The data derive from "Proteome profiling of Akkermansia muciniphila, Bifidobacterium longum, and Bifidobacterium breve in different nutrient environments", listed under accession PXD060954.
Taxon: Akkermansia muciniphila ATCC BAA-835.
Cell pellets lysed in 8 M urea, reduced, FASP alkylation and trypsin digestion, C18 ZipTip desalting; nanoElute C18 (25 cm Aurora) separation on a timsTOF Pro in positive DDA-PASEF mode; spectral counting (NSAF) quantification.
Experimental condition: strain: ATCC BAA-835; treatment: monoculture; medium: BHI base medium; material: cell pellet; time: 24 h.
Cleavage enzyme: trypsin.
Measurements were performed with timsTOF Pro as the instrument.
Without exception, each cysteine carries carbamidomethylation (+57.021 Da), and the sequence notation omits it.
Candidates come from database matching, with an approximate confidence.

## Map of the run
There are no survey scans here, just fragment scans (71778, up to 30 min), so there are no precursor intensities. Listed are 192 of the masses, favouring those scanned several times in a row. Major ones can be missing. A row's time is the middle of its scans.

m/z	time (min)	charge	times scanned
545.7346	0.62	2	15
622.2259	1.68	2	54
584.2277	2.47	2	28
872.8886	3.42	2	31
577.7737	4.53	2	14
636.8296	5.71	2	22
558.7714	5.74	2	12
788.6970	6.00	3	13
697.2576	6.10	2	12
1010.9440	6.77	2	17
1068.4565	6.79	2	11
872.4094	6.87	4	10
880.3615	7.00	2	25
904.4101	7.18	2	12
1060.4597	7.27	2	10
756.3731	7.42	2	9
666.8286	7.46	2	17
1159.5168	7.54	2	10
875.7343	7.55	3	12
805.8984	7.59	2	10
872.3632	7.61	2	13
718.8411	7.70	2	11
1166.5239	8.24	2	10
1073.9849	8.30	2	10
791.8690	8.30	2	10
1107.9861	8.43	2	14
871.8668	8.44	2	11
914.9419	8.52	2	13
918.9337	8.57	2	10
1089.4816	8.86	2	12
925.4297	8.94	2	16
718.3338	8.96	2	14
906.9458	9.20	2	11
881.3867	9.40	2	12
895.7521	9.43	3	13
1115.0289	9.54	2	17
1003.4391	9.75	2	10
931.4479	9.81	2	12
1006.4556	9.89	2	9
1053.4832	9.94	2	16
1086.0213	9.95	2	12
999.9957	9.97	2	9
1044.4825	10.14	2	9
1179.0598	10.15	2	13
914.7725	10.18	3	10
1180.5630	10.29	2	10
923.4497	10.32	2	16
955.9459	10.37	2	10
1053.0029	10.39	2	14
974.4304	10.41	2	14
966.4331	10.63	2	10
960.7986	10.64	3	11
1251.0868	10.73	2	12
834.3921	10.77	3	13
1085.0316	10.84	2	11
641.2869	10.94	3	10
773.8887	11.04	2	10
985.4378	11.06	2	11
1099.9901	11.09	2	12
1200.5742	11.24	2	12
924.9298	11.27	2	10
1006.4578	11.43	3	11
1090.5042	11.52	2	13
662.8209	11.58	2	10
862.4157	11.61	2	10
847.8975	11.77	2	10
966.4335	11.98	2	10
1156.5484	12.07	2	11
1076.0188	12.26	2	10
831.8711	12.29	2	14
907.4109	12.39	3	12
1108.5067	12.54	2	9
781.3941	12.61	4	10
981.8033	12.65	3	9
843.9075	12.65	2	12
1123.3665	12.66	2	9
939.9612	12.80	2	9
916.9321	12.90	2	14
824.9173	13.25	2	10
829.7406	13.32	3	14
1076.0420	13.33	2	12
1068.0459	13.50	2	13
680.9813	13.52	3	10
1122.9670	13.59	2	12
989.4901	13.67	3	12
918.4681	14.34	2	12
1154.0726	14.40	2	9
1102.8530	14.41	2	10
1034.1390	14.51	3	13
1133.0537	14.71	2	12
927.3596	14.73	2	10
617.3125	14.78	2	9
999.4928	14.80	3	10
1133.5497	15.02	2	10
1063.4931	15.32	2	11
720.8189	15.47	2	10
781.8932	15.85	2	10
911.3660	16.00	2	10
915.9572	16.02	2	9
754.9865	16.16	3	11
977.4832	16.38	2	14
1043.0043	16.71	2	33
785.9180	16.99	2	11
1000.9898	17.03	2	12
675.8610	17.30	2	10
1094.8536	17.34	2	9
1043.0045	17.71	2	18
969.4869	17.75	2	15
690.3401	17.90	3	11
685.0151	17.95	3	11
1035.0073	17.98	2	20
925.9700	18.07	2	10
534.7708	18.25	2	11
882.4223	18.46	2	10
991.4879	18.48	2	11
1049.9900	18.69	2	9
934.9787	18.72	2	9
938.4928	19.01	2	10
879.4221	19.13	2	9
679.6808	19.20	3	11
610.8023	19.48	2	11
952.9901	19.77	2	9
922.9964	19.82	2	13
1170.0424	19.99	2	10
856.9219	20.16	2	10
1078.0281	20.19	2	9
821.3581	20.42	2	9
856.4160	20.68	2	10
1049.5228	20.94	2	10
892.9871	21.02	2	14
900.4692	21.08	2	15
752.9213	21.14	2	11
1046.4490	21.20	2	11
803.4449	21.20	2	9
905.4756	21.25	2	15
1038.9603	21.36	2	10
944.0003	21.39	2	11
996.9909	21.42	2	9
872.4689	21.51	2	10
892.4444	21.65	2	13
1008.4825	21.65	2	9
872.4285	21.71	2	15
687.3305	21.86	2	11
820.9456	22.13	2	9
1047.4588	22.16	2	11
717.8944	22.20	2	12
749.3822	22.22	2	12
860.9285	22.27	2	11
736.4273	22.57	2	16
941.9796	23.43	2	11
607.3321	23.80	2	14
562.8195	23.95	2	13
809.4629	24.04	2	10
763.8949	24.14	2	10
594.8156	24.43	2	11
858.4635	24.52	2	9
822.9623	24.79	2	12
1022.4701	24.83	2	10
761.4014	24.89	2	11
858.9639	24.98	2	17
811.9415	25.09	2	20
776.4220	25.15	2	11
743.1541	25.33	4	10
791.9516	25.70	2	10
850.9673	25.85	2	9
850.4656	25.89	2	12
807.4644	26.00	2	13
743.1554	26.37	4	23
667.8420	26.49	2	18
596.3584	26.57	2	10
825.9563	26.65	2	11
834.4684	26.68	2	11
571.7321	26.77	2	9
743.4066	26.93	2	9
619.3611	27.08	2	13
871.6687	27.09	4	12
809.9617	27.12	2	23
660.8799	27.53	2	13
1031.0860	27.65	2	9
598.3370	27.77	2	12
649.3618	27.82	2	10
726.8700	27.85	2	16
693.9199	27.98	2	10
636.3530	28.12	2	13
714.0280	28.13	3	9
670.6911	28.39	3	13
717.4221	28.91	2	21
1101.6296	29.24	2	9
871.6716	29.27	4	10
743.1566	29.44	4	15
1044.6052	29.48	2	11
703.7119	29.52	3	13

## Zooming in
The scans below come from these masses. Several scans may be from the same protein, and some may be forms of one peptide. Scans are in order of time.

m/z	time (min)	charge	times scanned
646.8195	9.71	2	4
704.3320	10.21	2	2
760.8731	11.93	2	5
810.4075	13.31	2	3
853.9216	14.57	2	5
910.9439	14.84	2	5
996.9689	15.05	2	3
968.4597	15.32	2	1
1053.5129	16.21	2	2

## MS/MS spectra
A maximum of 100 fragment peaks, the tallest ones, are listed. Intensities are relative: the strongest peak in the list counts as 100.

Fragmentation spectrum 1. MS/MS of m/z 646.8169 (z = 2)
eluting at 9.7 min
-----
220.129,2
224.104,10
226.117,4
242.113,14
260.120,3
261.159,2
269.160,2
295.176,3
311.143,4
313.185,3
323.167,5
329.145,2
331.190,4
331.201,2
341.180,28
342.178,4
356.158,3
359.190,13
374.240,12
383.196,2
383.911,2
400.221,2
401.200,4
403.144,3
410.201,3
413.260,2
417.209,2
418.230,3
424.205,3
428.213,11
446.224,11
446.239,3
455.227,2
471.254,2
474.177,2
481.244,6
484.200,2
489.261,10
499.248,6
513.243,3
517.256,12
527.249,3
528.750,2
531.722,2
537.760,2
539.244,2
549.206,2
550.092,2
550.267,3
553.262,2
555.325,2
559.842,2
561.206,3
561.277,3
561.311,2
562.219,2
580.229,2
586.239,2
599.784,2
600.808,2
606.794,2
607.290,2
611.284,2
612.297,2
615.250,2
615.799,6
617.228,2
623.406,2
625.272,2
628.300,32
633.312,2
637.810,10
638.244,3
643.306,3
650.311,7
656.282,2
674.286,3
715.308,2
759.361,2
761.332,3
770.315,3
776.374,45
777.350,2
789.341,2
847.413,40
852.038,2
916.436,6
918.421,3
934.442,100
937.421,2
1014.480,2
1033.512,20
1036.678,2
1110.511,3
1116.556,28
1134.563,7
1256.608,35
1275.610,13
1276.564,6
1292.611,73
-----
Sequences that fit: {"GTTVSAESADLNK": 0.99}
From: Outer membrane autotransporter barrel domain protein (Amuc_0687, B2UPY9)
Peak annotations:
ion	m/z
y2	261.159
y3	374.240
y4	489.261
y7	776.374
y8	847.413
y8^2	424.205
y9	934.442
y10	1033.512
y11	1134.563
b3	260.120
b4	359.190
b5	446.224
b6	517.256
y4-18	471.254
y7-17	759.361
y9-18	916.436
y11-18	1116.556
b3-18	242.113
b4-18	341.180
b5-18	428.213
b6-18	499.248
b7-18	628.300
b8-18	715.308
b11-18	1014.480
a5	418.230
parent-18^2	637.810
internal-ESAD	403.144

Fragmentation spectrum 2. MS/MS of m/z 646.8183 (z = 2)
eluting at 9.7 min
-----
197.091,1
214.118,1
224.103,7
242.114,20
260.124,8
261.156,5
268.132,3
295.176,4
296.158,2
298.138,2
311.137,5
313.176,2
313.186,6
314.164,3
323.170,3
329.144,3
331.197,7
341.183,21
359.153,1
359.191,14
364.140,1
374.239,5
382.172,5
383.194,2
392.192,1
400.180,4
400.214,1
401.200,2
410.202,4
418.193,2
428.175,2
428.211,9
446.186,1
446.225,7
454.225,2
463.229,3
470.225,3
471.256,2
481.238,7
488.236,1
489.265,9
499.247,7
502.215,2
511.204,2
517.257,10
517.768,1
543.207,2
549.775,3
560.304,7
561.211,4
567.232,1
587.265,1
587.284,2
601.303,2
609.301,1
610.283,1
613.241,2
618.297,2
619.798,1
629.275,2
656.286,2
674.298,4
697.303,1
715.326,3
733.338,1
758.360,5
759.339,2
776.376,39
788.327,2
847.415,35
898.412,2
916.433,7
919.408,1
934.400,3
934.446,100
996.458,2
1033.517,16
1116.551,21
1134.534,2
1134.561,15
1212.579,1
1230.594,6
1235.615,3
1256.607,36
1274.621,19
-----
The same precursor as scan 1 and at about the same time. Shared peaks include scan 1's y2, y3, y4, y7, y8, y9, y10 and y11.
Sequences that fit: {"GTTVSAESADLNK": 0.99}
From: Outer membrane autotransporter barrel domain protein (Amuc_0687, B2UPY9)
Peak annotations:
ion	m/z
y2	261.156
y3	374.239
y4	489.265
y5	560.304
y7	776.376
y8	847.415
y9	934.446
y10	1033.517
y11	1134.561
y12	1235.615
b3	260.124
b4	359.191
b5	446.225
b6	517.257
b8	733.338
b10	919.408
y4-18	471.256
y7-18	758.360
y9-18	916.433
y11-18	1116.551
y12-18^2	609.301
b3-18	242.114
b4-18	341.183
b5-18	428.211
b6-18	499.247
b8-18	715.326
a4	331.197
internal-AESA	359.153

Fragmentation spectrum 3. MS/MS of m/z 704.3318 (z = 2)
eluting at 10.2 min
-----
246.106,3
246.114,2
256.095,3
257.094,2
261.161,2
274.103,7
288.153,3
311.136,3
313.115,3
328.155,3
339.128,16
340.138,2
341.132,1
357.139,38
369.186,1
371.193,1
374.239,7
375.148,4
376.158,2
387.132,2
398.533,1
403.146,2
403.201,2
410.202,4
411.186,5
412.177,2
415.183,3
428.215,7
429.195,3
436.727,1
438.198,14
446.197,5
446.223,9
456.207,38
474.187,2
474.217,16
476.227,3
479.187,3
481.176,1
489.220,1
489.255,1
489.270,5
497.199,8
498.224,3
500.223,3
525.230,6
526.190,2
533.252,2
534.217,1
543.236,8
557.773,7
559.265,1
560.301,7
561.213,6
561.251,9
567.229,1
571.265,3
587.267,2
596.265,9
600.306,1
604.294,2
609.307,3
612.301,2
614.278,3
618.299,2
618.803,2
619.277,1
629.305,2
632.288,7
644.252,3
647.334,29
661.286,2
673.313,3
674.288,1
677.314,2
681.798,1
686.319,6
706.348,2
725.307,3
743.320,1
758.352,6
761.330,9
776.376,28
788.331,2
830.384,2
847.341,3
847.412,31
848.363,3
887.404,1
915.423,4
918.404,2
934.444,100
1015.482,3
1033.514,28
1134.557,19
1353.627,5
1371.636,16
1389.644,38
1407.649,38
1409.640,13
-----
Against scan 2, this peptide measures about 115.03 Da heavier. The peaks in common include scan 2's y3, y4, y5, y7, y8, y9, y10 and y11. Shifted by that mass: that scan's b3 to 375.148 (b4 here), b4 to 474.217 (b5 here), b5 to 561.251 (b6 here), b6 to 632.288 (b7 here), b8 to 848.363 (b9 here).
Sequences that fit: {"DGTTVSAESADLNK": 0.99}
From: Outer membrane autotransporter barrel domain protein (Amuc_0687, B2UPY9)
Peak annotations:
ion	m/z
y3	374.239
y4	489.270
y5	560.301
y6	647.334
y7	776.376
y8	847.412
y9	934.444
y10	1033.514
y11	1134.557
y12^2	618.299
b3	274.103
b4	375.148
b5	474.217
b6	561.251
b7	632.288
b8	761.330
b9	848.363
y8-17	830.384
y11-17^2	559.265
y12-18^2	609.307
b3-18	256.095
b4-18	357.139
b5-18	456.207
b6-18	543.236
b7-18	614.278
b8-18	743.320
a3	246.106
a5	446.223
a6	533.252
a7	604.294
parent	1407.649
internal-TVS	288.153
internal-ESAD	403.146
y12^2 isotope	618.803

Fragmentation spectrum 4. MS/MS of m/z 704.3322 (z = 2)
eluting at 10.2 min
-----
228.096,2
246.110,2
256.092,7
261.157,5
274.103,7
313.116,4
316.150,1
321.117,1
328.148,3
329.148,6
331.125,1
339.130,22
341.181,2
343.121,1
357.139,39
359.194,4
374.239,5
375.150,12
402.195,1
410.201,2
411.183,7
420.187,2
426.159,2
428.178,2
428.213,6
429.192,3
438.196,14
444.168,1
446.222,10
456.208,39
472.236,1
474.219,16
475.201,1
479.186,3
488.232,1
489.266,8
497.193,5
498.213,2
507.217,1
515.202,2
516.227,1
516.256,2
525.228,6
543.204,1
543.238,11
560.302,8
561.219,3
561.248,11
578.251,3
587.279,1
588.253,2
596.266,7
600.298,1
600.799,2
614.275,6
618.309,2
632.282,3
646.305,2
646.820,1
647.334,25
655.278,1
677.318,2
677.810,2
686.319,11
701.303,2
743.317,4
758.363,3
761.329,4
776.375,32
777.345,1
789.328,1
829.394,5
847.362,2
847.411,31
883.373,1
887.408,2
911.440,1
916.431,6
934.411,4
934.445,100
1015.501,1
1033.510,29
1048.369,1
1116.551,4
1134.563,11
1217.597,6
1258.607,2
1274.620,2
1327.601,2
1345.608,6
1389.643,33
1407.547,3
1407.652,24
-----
Same precursor as scan 3 and at about the same time. Shared peaks include that scan's y5, y6, y7, y8, y9, y10, y11 and y12^2.
Sequences that fit: {"DGTTVSAESADLNK": 0.99}
From: Outer membrane autotransporter barrel domain protein (Amuc_0687, B2UPY9)
Peak annotations:
ion	m/z
y2	261.157
y3	374.239
y4	489.266
y5	560.302
y6	647.334
y7	776.375
y8	847.411
y9	934.445
y10	1033.510
y11	1134.563
y12^2	618.309
y13^2	646.820
b3	274.103
b4	375.150
b5	474.219
b6	561.248
b7	632.282
b8	761.329
y4-17	472.236
y7-18	758.363
y8-18	829.394
y9-18	916.431
y10-18	1015.501
y11-18	1116.551
y12-18	1217.597
y13-18	1274.620
b3-18	256.092
b4-18	357.139
b5-18	456.208
b6-18	543.238
b7-18	614.275
b8-18	743.317
a3	246.110
a5	446.222
parent	1407.652
internal-GTTV	359.194

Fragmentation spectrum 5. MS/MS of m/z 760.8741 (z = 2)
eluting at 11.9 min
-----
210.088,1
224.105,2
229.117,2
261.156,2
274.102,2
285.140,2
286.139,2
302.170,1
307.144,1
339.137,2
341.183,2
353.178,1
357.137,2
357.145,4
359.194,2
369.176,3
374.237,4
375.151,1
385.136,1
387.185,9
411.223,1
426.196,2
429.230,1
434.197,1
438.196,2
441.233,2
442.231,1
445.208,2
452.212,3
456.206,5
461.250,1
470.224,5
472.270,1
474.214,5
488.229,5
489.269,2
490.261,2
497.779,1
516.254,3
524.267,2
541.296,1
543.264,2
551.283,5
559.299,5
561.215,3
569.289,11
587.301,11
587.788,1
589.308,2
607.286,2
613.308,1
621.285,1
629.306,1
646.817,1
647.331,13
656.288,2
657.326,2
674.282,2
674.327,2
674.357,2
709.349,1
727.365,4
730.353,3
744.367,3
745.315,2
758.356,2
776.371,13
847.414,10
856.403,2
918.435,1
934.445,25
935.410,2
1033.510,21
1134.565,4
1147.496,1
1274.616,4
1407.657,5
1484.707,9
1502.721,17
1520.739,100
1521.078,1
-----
Compared with scan 4, this peptide measures about 113.08 Da heavier. Shared peaks include scan 4's y4, y6, y7, y8, y9, y10, y11 and y13^2. Moved by the same mass: that scan's b3 to 387.185 (b4 here), b4 to 488.229 (b5 here), b5 to 587.301 (b6 here), b6 to 674.327 (b7 here).
Sequences that fit: {"LDGTTVSAESADLNK": 0.99}
From: Outer membrane autotransporter barrel domain protein (Amuc_0687, B2UPY9)
Peak annotations:
ion	m/z
y2	261.156
y3	374.237
y4	489.269
y6	647.331
y7	776.371
y8	847.414
y9	934.445
y10	1033.510
y11	1134.565
y13^2	646.817
y14	1407.657
b2	229.117
b3	286.139
b4	387.185
b5	488.229
b6	587.301
b7	674.327
b12	1147.496
y5-17	543.264
y7-18	758.356
y13-18	1274.616
b4-18	369.176
b5-18	470.224
b6-18	569.289
b8-18	727.365
b9-18	856.403
a4	359.194
parent	1520.739
internal-DGT	274.102
internal-TTV	302.170
internal-DGTT	375.151

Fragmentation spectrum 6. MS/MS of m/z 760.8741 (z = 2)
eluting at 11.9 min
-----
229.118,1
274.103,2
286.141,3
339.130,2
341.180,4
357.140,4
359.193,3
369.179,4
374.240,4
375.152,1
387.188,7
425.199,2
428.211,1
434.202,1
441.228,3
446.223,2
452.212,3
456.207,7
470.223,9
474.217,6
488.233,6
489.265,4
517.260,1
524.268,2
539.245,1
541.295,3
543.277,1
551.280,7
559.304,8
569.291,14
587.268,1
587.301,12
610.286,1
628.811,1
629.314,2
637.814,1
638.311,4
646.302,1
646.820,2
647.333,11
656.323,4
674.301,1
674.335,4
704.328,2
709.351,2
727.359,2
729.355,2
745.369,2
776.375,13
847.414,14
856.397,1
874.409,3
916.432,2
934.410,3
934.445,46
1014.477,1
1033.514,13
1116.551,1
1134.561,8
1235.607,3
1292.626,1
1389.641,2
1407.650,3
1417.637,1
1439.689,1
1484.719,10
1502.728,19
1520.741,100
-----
The same precursor as scan 5 and at about the same time. Recurring here: scan 5's y6, y7, y8, y9, y10, y11, y13^2 and y14.
Sequences that fit: {"LDGTTVSAESADLNK": 0.99}
From: Outer membrane autotransporter barrel domain protein (Amuc_0687, B2UPY9)
Peak annotations:
ion	m/z
y3	374.240
y4	489.265
y6	647.333
y7	776.375
y8	847.414
y9	934.445
y10	1033.514
y10^2	517.260
y11	1134.561
y12	1235.607
y13	1292.626
y13^2	646.820
y14	1407.650
y14^2	704.328
b2	229.118
b3	286.141
b4	387.188
b5	488.233
b6	587.301
b7	674.335
b8	745.369
b9	874.409
y5-17	543.277
y9-18	916.432
y11-18	1116.551
y13-18^2	637.814
y13-17^2	638.311
y14-18	1389.641
b4-18	369.179
b5-18	470.223
b6-18	569.291
b7-18	656.323
b8-18	727.359
b9-18	856.397
b11-18	1014.477
a4	359.193
a6	559.304
parent	1520.741
internal-DGT	274.103
internal-DGTT	375.152

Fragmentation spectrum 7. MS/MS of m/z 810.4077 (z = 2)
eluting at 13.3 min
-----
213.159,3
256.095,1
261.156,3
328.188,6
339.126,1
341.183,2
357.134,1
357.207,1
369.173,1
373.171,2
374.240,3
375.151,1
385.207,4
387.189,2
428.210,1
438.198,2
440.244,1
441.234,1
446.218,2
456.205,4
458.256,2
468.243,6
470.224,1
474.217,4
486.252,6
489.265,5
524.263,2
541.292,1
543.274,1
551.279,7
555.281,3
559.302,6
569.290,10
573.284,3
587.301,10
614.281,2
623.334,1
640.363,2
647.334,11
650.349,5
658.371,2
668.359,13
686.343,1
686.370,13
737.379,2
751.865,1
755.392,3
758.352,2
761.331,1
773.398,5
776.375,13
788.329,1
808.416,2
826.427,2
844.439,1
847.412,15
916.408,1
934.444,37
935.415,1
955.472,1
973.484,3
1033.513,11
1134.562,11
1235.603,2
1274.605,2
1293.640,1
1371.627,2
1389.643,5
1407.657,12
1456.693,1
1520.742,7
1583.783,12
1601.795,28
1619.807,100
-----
Relative to scan 5, this peptide measures about 99.07 Da heavier. Recurring here: that scan's y4, y6, y7, y8, y9, y10, y11 and y14. Shifted by that mass: that scan's b2 to 328.188 (b3 here), b3 to 385.207 (b4 here), b4 to 486.252 (b5 here), b5 to 587.301 (b6 here), b6 to 686.370 (b7 here).
Sequences that fit: {"VLDGTTVSAESADLNK": 0.99}
From: Outer membrane autotransporter barrel domain protein (Amuc_0687, B2UPY9)
Peak annotations:
ion	m/z
y2	261.156
y3	374.240
y4	489.265
y6	647.334
y7	776.375
y8	847.412
y9	934.444
y10	1033.513
y11	1134.562
y12	1235.603
y14	1407.657
y15	1520.742
b2	213.159
b3	328.188
b4	385.207
b5	486.252
b6	587.301
b7	686.370
b8	773.398
b9	844.439
b10	973.484
y5-17	543.274
y13-18	1274.605
y14-18	1389.643
y15-18^2	751.865
b5-18	468.243
b6-18	569.290
b7-18	668.359
b8-18	755.392
b9-18	826.427
b10-18	955.472
a5	458.256
a7	658.371
parent	1619.807
internal-DGTT	375.151
internal-LDGT	387.189

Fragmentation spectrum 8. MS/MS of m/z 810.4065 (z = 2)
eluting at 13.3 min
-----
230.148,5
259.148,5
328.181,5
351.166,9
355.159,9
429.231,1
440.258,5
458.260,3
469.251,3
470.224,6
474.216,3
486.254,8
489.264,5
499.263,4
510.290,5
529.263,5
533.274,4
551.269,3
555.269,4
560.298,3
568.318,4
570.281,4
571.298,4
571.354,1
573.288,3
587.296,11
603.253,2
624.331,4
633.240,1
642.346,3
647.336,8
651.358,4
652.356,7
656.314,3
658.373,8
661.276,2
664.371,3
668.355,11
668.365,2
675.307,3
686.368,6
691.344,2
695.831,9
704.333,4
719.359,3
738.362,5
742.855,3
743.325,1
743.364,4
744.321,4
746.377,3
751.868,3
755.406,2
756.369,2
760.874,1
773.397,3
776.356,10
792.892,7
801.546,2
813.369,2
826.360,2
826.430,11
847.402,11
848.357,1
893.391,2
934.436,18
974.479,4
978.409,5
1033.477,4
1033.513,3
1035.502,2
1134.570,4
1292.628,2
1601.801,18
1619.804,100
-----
The same precursor as scan 7 and at about the same time. Shared peaks include scan 7's b7, b8, y4, y6, y8, y9, y10 and y11.
Sequences that fit: {"VLDGTTVSAESADLNK": 0.99}
From: Outer membrane autotransporter barrel domain protein (Amuc_0687, B2UPY9)
Peak annotations:
ion	m/z
y4	489.264
y5	560.298
y6	647.336
y8	847.402
y9	934.436
y10	1033.513
y11	1134.570
y13	1292.628
y14^2	704.333
y15^2	760.874
b3	328.181
b5	486.254
b6	587.296
b7	686.368
b8	773.397
y14-17^2	695.831
y15-18^2	751.868
b7-18	668.365
b8-18	755.406
b9-18	826.430
a5	458.260
a7	658.373
parent	1619.804

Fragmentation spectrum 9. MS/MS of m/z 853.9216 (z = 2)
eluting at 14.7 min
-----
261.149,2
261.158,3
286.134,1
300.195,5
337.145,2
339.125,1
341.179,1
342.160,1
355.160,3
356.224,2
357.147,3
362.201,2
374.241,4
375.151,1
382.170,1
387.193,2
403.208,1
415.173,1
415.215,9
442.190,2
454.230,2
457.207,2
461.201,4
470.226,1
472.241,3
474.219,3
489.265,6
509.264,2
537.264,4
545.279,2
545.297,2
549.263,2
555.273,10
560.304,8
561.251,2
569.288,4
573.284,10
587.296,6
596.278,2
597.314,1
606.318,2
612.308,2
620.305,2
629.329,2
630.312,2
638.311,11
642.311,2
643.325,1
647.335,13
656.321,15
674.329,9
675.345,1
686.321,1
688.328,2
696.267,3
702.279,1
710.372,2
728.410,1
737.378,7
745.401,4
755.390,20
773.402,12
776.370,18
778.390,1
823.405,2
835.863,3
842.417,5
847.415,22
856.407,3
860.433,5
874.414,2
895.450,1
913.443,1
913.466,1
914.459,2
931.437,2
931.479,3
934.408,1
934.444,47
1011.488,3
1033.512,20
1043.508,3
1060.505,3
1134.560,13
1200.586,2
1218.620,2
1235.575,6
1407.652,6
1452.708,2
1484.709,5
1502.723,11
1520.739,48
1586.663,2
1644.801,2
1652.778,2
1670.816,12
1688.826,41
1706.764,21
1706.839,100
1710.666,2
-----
Compared with scan 7, the neutral mass is about 87.03 Da heavier. Recurring here: scan 7's y6, y7, y8, y9, y10, y11, y14 and y15. Shifted by that mass: that scan's b2 to 300.195 (b3 here), b3 to 415.215 (b4 here), b4 to 472.241 (b5 here), b5 to 573.284 (b6 here), b6 to 674.329 (b7 here).
Sequences that fit: {"SVLDGTTVSAESADLNK": 0.99}
From: Outer membrane autotransporter barrel domain protein (Amuc_0687, B2UPY9)
Peak annotations:
ion	m/z
y2	261.158
y3	374.241
y4	489.265
y5	560.304
y6	647.335
y7	776.370
y8	847.415
y9	934.444
y10	1033.512
y11	1134.560
y14	1407.652
y15	1520.739
b3	300.195
b4	415.215
b5	472.241
b6	573.284
b7	674.329
b8	773.402
b9	860.433
b10	931.479
b11	1060.505
y6-18	629.329
y6-17	630.312
y13-17^2	638.311
y15-18	1502.723
b5-18	454.230
b6-18	555.273
b7-18	656.321
b8-18	755.390
b9-18	842.417
b10-18	913.466
b13-18	1200.586
a8	745.401
parent	1706.839
internal-DGTT	375.151

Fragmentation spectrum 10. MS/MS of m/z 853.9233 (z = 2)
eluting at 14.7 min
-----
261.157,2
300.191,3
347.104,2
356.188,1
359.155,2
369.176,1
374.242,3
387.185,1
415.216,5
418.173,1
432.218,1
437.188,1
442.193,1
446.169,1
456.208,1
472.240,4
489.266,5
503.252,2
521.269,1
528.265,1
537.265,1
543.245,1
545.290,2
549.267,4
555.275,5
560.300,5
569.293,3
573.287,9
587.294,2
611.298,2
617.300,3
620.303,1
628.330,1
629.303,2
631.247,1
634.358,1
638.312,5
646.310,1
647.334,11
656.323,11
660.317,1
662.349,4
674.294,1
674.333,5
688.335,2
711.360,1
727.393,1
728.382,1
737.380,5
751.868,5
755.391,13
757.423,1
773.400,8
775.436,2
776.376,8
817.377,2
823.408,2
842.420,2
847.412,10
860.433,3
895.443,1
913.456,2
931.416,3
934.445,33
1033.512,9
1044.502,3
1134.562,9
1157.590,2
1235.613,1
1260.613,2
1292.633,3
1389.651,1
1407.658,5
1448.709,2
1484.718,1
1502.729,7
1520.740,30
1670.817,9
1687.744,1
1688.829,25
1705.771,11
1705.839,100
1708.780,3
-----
The same precursor as scan 9 and at about the same time. Recurring here: scan 9's y6, y7, y8, y9, y10, y11, y14 and y15.
Sequences that fit: {"SVLDGTTVSAESADLNK": 0.99}
From: Outer membrane autotransporter barrel domain protein (Amuc_0687, B2UPY9)
Peak annotations:
ion	m/z
y2	261.157
y3	374.242
y4	489.266
y5	560.300
y6	647.334
y7	776.376
y8	847.412
y9	934.445
y10	1033.512
y11	1134.562
y12	1235.613
y13	1292.633
y14	1407.658
y15	1520.740
b3	300.191
b4	415.216
b5	472.240
b6	573.287
b7	674.333
b8	773.400
b9	860.433
y13-17^2	638.312
y14-18	1389.651
y15-18	1502.729
y15-18^2	751.868
b6-18	555.275
b7-18	656.323
b8-18	755.391
b9-18	842.420
b10-18	913.456
a6	545.290
internal-AESA	359.155
internal-LDGT	387.185

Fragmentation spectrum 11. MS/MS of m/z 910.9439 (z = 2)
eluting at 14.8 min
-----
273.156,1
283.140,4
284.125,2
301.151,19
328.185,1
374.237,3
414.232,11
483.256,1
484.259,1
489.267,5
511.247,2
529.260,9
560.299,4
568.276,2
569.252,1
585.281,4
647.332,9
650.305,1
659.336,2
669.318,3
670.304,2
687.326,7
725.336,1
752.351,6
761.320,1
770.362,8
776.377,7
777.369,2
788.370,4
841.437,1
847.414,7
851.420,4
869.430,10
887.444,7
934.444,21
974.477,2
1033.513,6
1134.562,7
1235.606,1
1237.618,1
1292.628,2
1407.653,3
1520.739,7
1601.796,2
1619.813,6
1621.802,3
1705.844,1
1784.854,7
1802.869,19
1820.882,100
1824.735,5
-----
Compared with scan 10, this peptide measures about 114.04 Da heavier. Shared peaks include that scan's y8, y9, y10, y11, y12, y13, y14 and y15. Moved by the same mass: scan 10's b3 to 414.232 (b4 here), b4 to 529.260 (b5 here), b6 to 687.326 (b7 here), b7 to 788.370 (b8 here), b8 to 887.444 (b9 here).
Sequences that fit: {"NSVLDGTTVSAESADLNK": 0.99}
From: Outer membrane autotransporter barrel domain protein (Amuc_0687, B2UPY9)
Peak annotations:
ion	m/z
y3	374.237
y4	489.267
y5	560.299
y6	647.332
y7	776.377
y8	847.414
y9	934.444
y10	1033.513
y11	1134.562
y12	1235.606
y13	1292.628
y14	1407.653
y15	1520.739
y16	1619.813
b3	301.151
b4	414.232
b5	529.260
b7	687.326
b8	788.370
b9	887.444
b10	974.477
y15-17^2	752.351
y16-18	1601.796
b3-18	283.140
b3-17	284.125
b5-18	511.247
b6-18	568.276
b6-17	569.252
b7-18	669.318
b7-17	670.304
b8-18	770.362
b9-18	869.430
a3	273.156
a7	659.336
parent	1820.882
internal-VLD	328.185

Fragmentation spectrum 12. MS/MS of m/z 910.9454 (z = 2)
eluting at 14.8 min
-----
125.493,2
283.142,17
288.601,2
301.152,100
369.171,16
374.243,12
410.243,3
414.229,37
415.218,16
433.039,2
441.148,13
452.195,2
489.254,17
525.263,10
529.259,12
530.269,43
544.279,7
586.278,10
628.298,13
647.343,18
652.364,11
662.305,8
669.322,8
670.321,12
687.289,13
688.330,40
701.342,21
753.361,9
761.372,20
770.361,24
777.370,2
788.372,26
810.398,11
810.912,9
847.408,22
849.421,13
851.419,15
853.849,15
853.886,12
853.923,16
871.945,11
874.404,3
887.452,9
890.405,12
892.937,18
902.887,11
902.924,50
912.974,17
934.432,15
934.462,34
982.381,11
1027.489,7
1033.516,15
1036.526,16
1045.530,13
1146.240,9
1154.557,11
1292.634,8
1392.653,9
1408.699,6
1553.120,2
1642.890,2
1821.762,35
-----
Same precursor as scan 11 and at about the same time. The peaks in common include scan 11's b8, b9, y3, y6, y8, y9, y10 and y13.
Sequences that fit: {"NSVLDGTTVSAESADLNK": 0.99}
From: Outer membrane autotransporter barrel domain protein (Amuc_0687, B2UPY9)
Peak annotations:
ion	m/z
y3	374.243
y6	647.343
y8	847.408
y9	934.462
y10	1033.516
y13	1292.634
y16^2	810.398
y17^2	853.923
b3	301.152
b4	414.229
b5	529.259
b6	586.278
b8	788.372
b9	887.452
b11	1045.530
b3-18	283.142
b7-18	669.322
b8-18	770.361
b11-18	1027.489
internal-SVLD	415.218

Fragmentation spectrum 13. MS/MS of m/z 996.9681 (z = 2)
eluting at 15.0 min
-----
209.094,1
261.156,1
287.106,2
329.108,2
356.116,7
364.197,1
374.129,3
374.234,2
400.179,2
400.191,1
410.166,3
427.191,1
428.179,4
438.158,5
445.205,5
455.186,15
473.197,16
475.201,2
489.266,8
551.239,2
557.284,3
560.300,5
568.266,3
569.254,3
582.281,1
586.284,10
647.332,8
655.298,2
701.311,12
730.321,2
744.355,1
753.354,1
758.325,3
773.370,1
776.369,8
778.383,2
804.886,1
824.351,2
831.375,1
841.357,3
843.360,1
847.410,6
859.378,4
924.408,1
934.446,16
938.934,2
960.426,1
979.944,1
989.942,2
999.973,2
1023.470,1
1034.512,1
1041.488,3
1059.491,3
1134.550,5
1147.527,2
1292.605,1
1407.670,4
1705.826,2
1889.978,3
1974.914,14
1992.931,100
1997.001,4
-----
Relative to scan 12, this peptide measures about 172.05 Da heavier. Shared peaks include that scan's y3, y6, y8 and y9. Moved by the same mass: that scan's b3 to 473.197 (b5 here), b4 to 586.284 (b6 here), b5 to 701.311 (b7 here), b6 to 758.325 (b8 here), b8 to 960.426 (b10 here).
Sequences that fit: {"GDNSVLDGTTVSAESADLNK": 0.99}
From: Outer membrane autotransporter barrel domain protein (Amuc_0687, B2UPY9)
Peak annotations:
ion	m/z
y2	261.156
y3	374.234
y4	489.266
y5	560.300
y6	647.332
y7	776.369
y8	847.410
y9	934.446
y11	1134.550
y14	1407.670
b4	374.129
b5	473.197
b6	586.284
b7	701.311
b8	758.325
b9	859.378
b10	960.426
b11	1059.491
b4-18	356.116
b5-18	455.186
b6-18	568.266
b6-17	569.254
b9-18	841.357
b11-18	1041.488
a5	445.205
a9	831.375
parent	1992.931

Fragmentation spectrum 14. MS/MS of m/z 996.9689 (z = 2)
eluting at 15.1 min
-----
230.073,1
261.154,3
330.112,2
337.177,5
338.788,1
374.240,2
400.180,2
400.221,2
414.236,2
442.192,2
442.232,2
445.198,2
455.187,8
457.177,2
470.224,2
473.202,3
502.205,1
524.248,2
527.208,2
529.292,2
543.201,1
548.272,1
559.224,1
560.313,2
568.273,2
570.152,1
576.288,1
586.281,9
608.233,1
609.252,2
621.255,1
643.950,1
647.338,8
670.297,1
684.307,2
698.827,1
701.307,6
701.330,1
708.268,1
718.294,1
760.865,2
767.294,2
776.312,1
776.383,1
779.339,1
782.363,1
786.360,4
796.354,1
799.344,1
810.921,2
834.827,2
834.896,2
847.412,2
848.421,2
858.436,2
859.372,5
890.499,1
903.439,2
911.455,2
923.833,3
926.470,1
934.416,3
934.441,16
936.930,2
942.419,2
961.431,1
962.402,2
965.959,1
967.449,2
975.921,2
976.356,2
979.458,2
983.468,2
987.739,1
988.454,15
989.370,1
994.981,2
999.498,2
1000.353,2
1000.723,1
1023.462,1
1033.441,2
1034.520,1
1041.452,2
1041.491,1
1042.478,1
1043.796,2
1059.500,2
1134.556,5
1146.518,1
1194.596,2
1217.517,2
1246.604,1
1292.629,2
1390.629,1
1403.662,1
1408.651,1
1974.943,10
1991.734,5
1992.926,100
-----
The same precursor as scan 13 and at about the same time. Recurring here: scan 13's y2, y3, y5, y6, y7, y8, y9 and y11.
Sequences that fit: {"GDNSVLDGTTVSAESADLNK": 0.99}
From: Outer membrane autotransporter barrel domain protein (Amuc_0687, B2UPY9)
Peak annotations:
ion	m/z
y2	261.154
y3	374.240
y5	560.313
y6	647.338
y7	776.383
y8	847.412
y9	934.441
y11	1134.556
y13	1292.629
y15^2	760.865
b5	473.202
b6	586.281
b7	701.307
b9	859.372
b11	1059.500
b12	1146.518
y14-17	1390.629
b5-18	455.187
b6-18	568.273
b10-18	942.419
b11-18	1041.491
b11-17	1042.478
parent-17^2	988.454
parent	1992.926
internal-NSVL	414.236

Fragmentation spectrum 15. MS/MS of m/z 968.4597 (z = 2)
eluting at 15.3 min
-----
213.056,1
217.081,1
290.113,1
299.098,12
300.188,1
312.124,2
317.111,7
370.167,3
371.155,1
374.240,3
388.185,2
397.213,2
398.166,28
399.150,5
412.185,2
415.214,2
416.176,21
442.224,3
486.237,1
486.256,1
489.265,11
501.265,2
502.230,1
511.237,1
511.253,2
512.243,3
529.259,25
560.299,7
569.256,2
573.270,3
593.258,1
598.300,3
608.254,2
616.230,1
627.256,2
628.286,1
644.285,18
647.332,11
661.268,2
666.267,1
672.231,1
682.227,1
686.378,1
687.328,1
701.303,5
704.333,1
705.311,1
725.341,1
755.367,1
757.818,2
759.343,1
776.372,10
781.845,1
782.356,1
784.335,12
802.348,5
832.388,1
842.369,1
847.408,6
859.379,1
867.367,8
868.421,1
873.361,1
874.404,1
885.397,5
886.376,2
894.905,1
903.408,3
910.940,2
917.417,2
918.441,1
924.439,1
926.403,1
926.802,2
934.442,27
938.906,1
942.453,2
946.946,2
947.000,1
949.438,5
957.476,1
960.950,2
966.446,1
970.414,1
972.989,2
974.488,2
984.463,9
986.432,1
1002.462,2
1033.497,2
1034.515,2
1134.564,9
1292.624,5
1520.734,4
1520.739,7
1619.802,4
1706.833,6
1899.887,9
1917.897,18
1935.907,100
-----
Compared with scan 13, this peptide measures about 57.02 Da lighter. The peaks in common include that scan's y3, y4, y5, y6, y7, y8, y9 and y11. Shifted by that mass: scan 13's b4 to 317.111 (b3 here), b5 to 416.176 (b4 here), b6 to 529.259 (b5 here), b7 to 644.285 (b6 here), b8 to 701.303 (b7 here).
Sequences that fit: {"DNSVLDGTTVSAESADLNK": 0.99}
From: Outer membrane autotransporter barrel domain protein (Amuc_0687, B2UPY9)
Peak annotations:
ion	m/z
y3	374.240
y4	489.265
y5	560.299
y6	647.332
y7	776.372
y8	847.408
y9	934.442
y10	1033.497
y11	1134.564
y13	1292.624
y14^2	704.333
y15	1520.739
y16	1619.802
y17	1706.833
y18^2	910.940
b3	317.111
b4	416.176
b5	529.259
b6	644.285
b7	701.303
b8	802.348
b9	903.408
b10	1002.462
y7-17	759.343
y9-17	917.417
b3-18	299.098
b4-18	398.166
b4-17	399.150
b5-18	511.253
b6-17	627.256
b8-18	784.335
b9-18	885.397
b9-17	886.376
b10-18	984.463
a5	501.265
parent	1935.907
internal-ES	217.081
internal-SVL	300.188
internal-SVLD	415.214

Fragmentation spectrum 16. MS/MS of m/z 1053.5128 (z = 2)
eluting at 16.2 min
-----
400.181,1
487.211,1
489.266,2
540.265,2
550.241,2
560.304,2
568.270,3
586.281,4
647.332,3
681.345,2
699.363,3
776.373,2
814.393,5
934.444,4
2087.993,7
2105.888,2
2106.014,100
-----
Relative to scan 14, this peptide measures about 113.09 Da heavier. The peaks in common include scan 14's y5, y6, y7 and y9. Shifted by that mass: that scan's b5 to 586.281 (b6 here), b6 to 699.363 (b7 here), b7 to 814.393 (b8 here).
Sequences that fit: {"LGDNSVLDGTTVSAESADLNK": 0.99}
From: Outer membrane autotransporter barrel domain protein (Amuc_0687, B2UPY9)
Peak annotations:
ion	m/z
y4	489.266
y5	560.304
y6	647.332
y7	776.373
y9	934.444
b4	400.181
b5	487.211
b6	586.281
b7	699.363
b8	814.393
b6-18	568.270
b7-18	681.345
parent	2106.014

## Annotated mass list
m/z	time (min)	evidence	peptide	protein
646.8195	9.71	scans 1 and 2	GTTVSAESADLNK	Outer membrane autotransporter barrel domain protein (B2UPY9)
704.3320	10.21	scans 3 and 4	DGTTVSAESADLNK	Outer membrane autotransporter barrel domain protein (B2UPY9)
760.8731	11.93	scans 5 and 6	LDGTTVSAESADLNK	Outer membrane autotransporter barrel domain protein (B2UPY9)
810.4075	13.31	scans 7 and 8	VLDGTTVSAESADLNK	Outer membrane autotransporter barrel domain protein (B2UPY9)
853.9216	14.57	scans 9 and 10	SVLDGTTVSAESADLNK	Outer membrane autotransporter barrel domain protein (B2UPY9)
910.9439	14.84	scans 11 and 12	NSVLDGTTVSAESADLNK	Outer membrane autotransporter barrel domain protein (B2UPY9)
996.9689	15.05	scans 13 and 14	GDNSVLDGTTVSAESADLNK	Outer membrane autotransporter barrel domain protein (B2UPY9)
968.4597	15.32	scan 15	DNSVLDGTTVSAESADLNK	Outer membrane autotransporter barrel domain protein (B2UPY9)
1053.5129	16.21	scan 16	LGDNSVLDGTTVSAESADLNK	Outer membrane autotransporter barrel domain protein (B2UPY9)

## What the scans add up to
- Scans 1, 2, 3, 4, 5, 6, 7, 8, 9, 10, 11, 12, 13, 14, 15 and 16: 9 peptides of Outer membrane autotransporter barrel domain protein (Amuc_0687, B2UPY9). These scans cover residues 295-315 of its 1044 residues.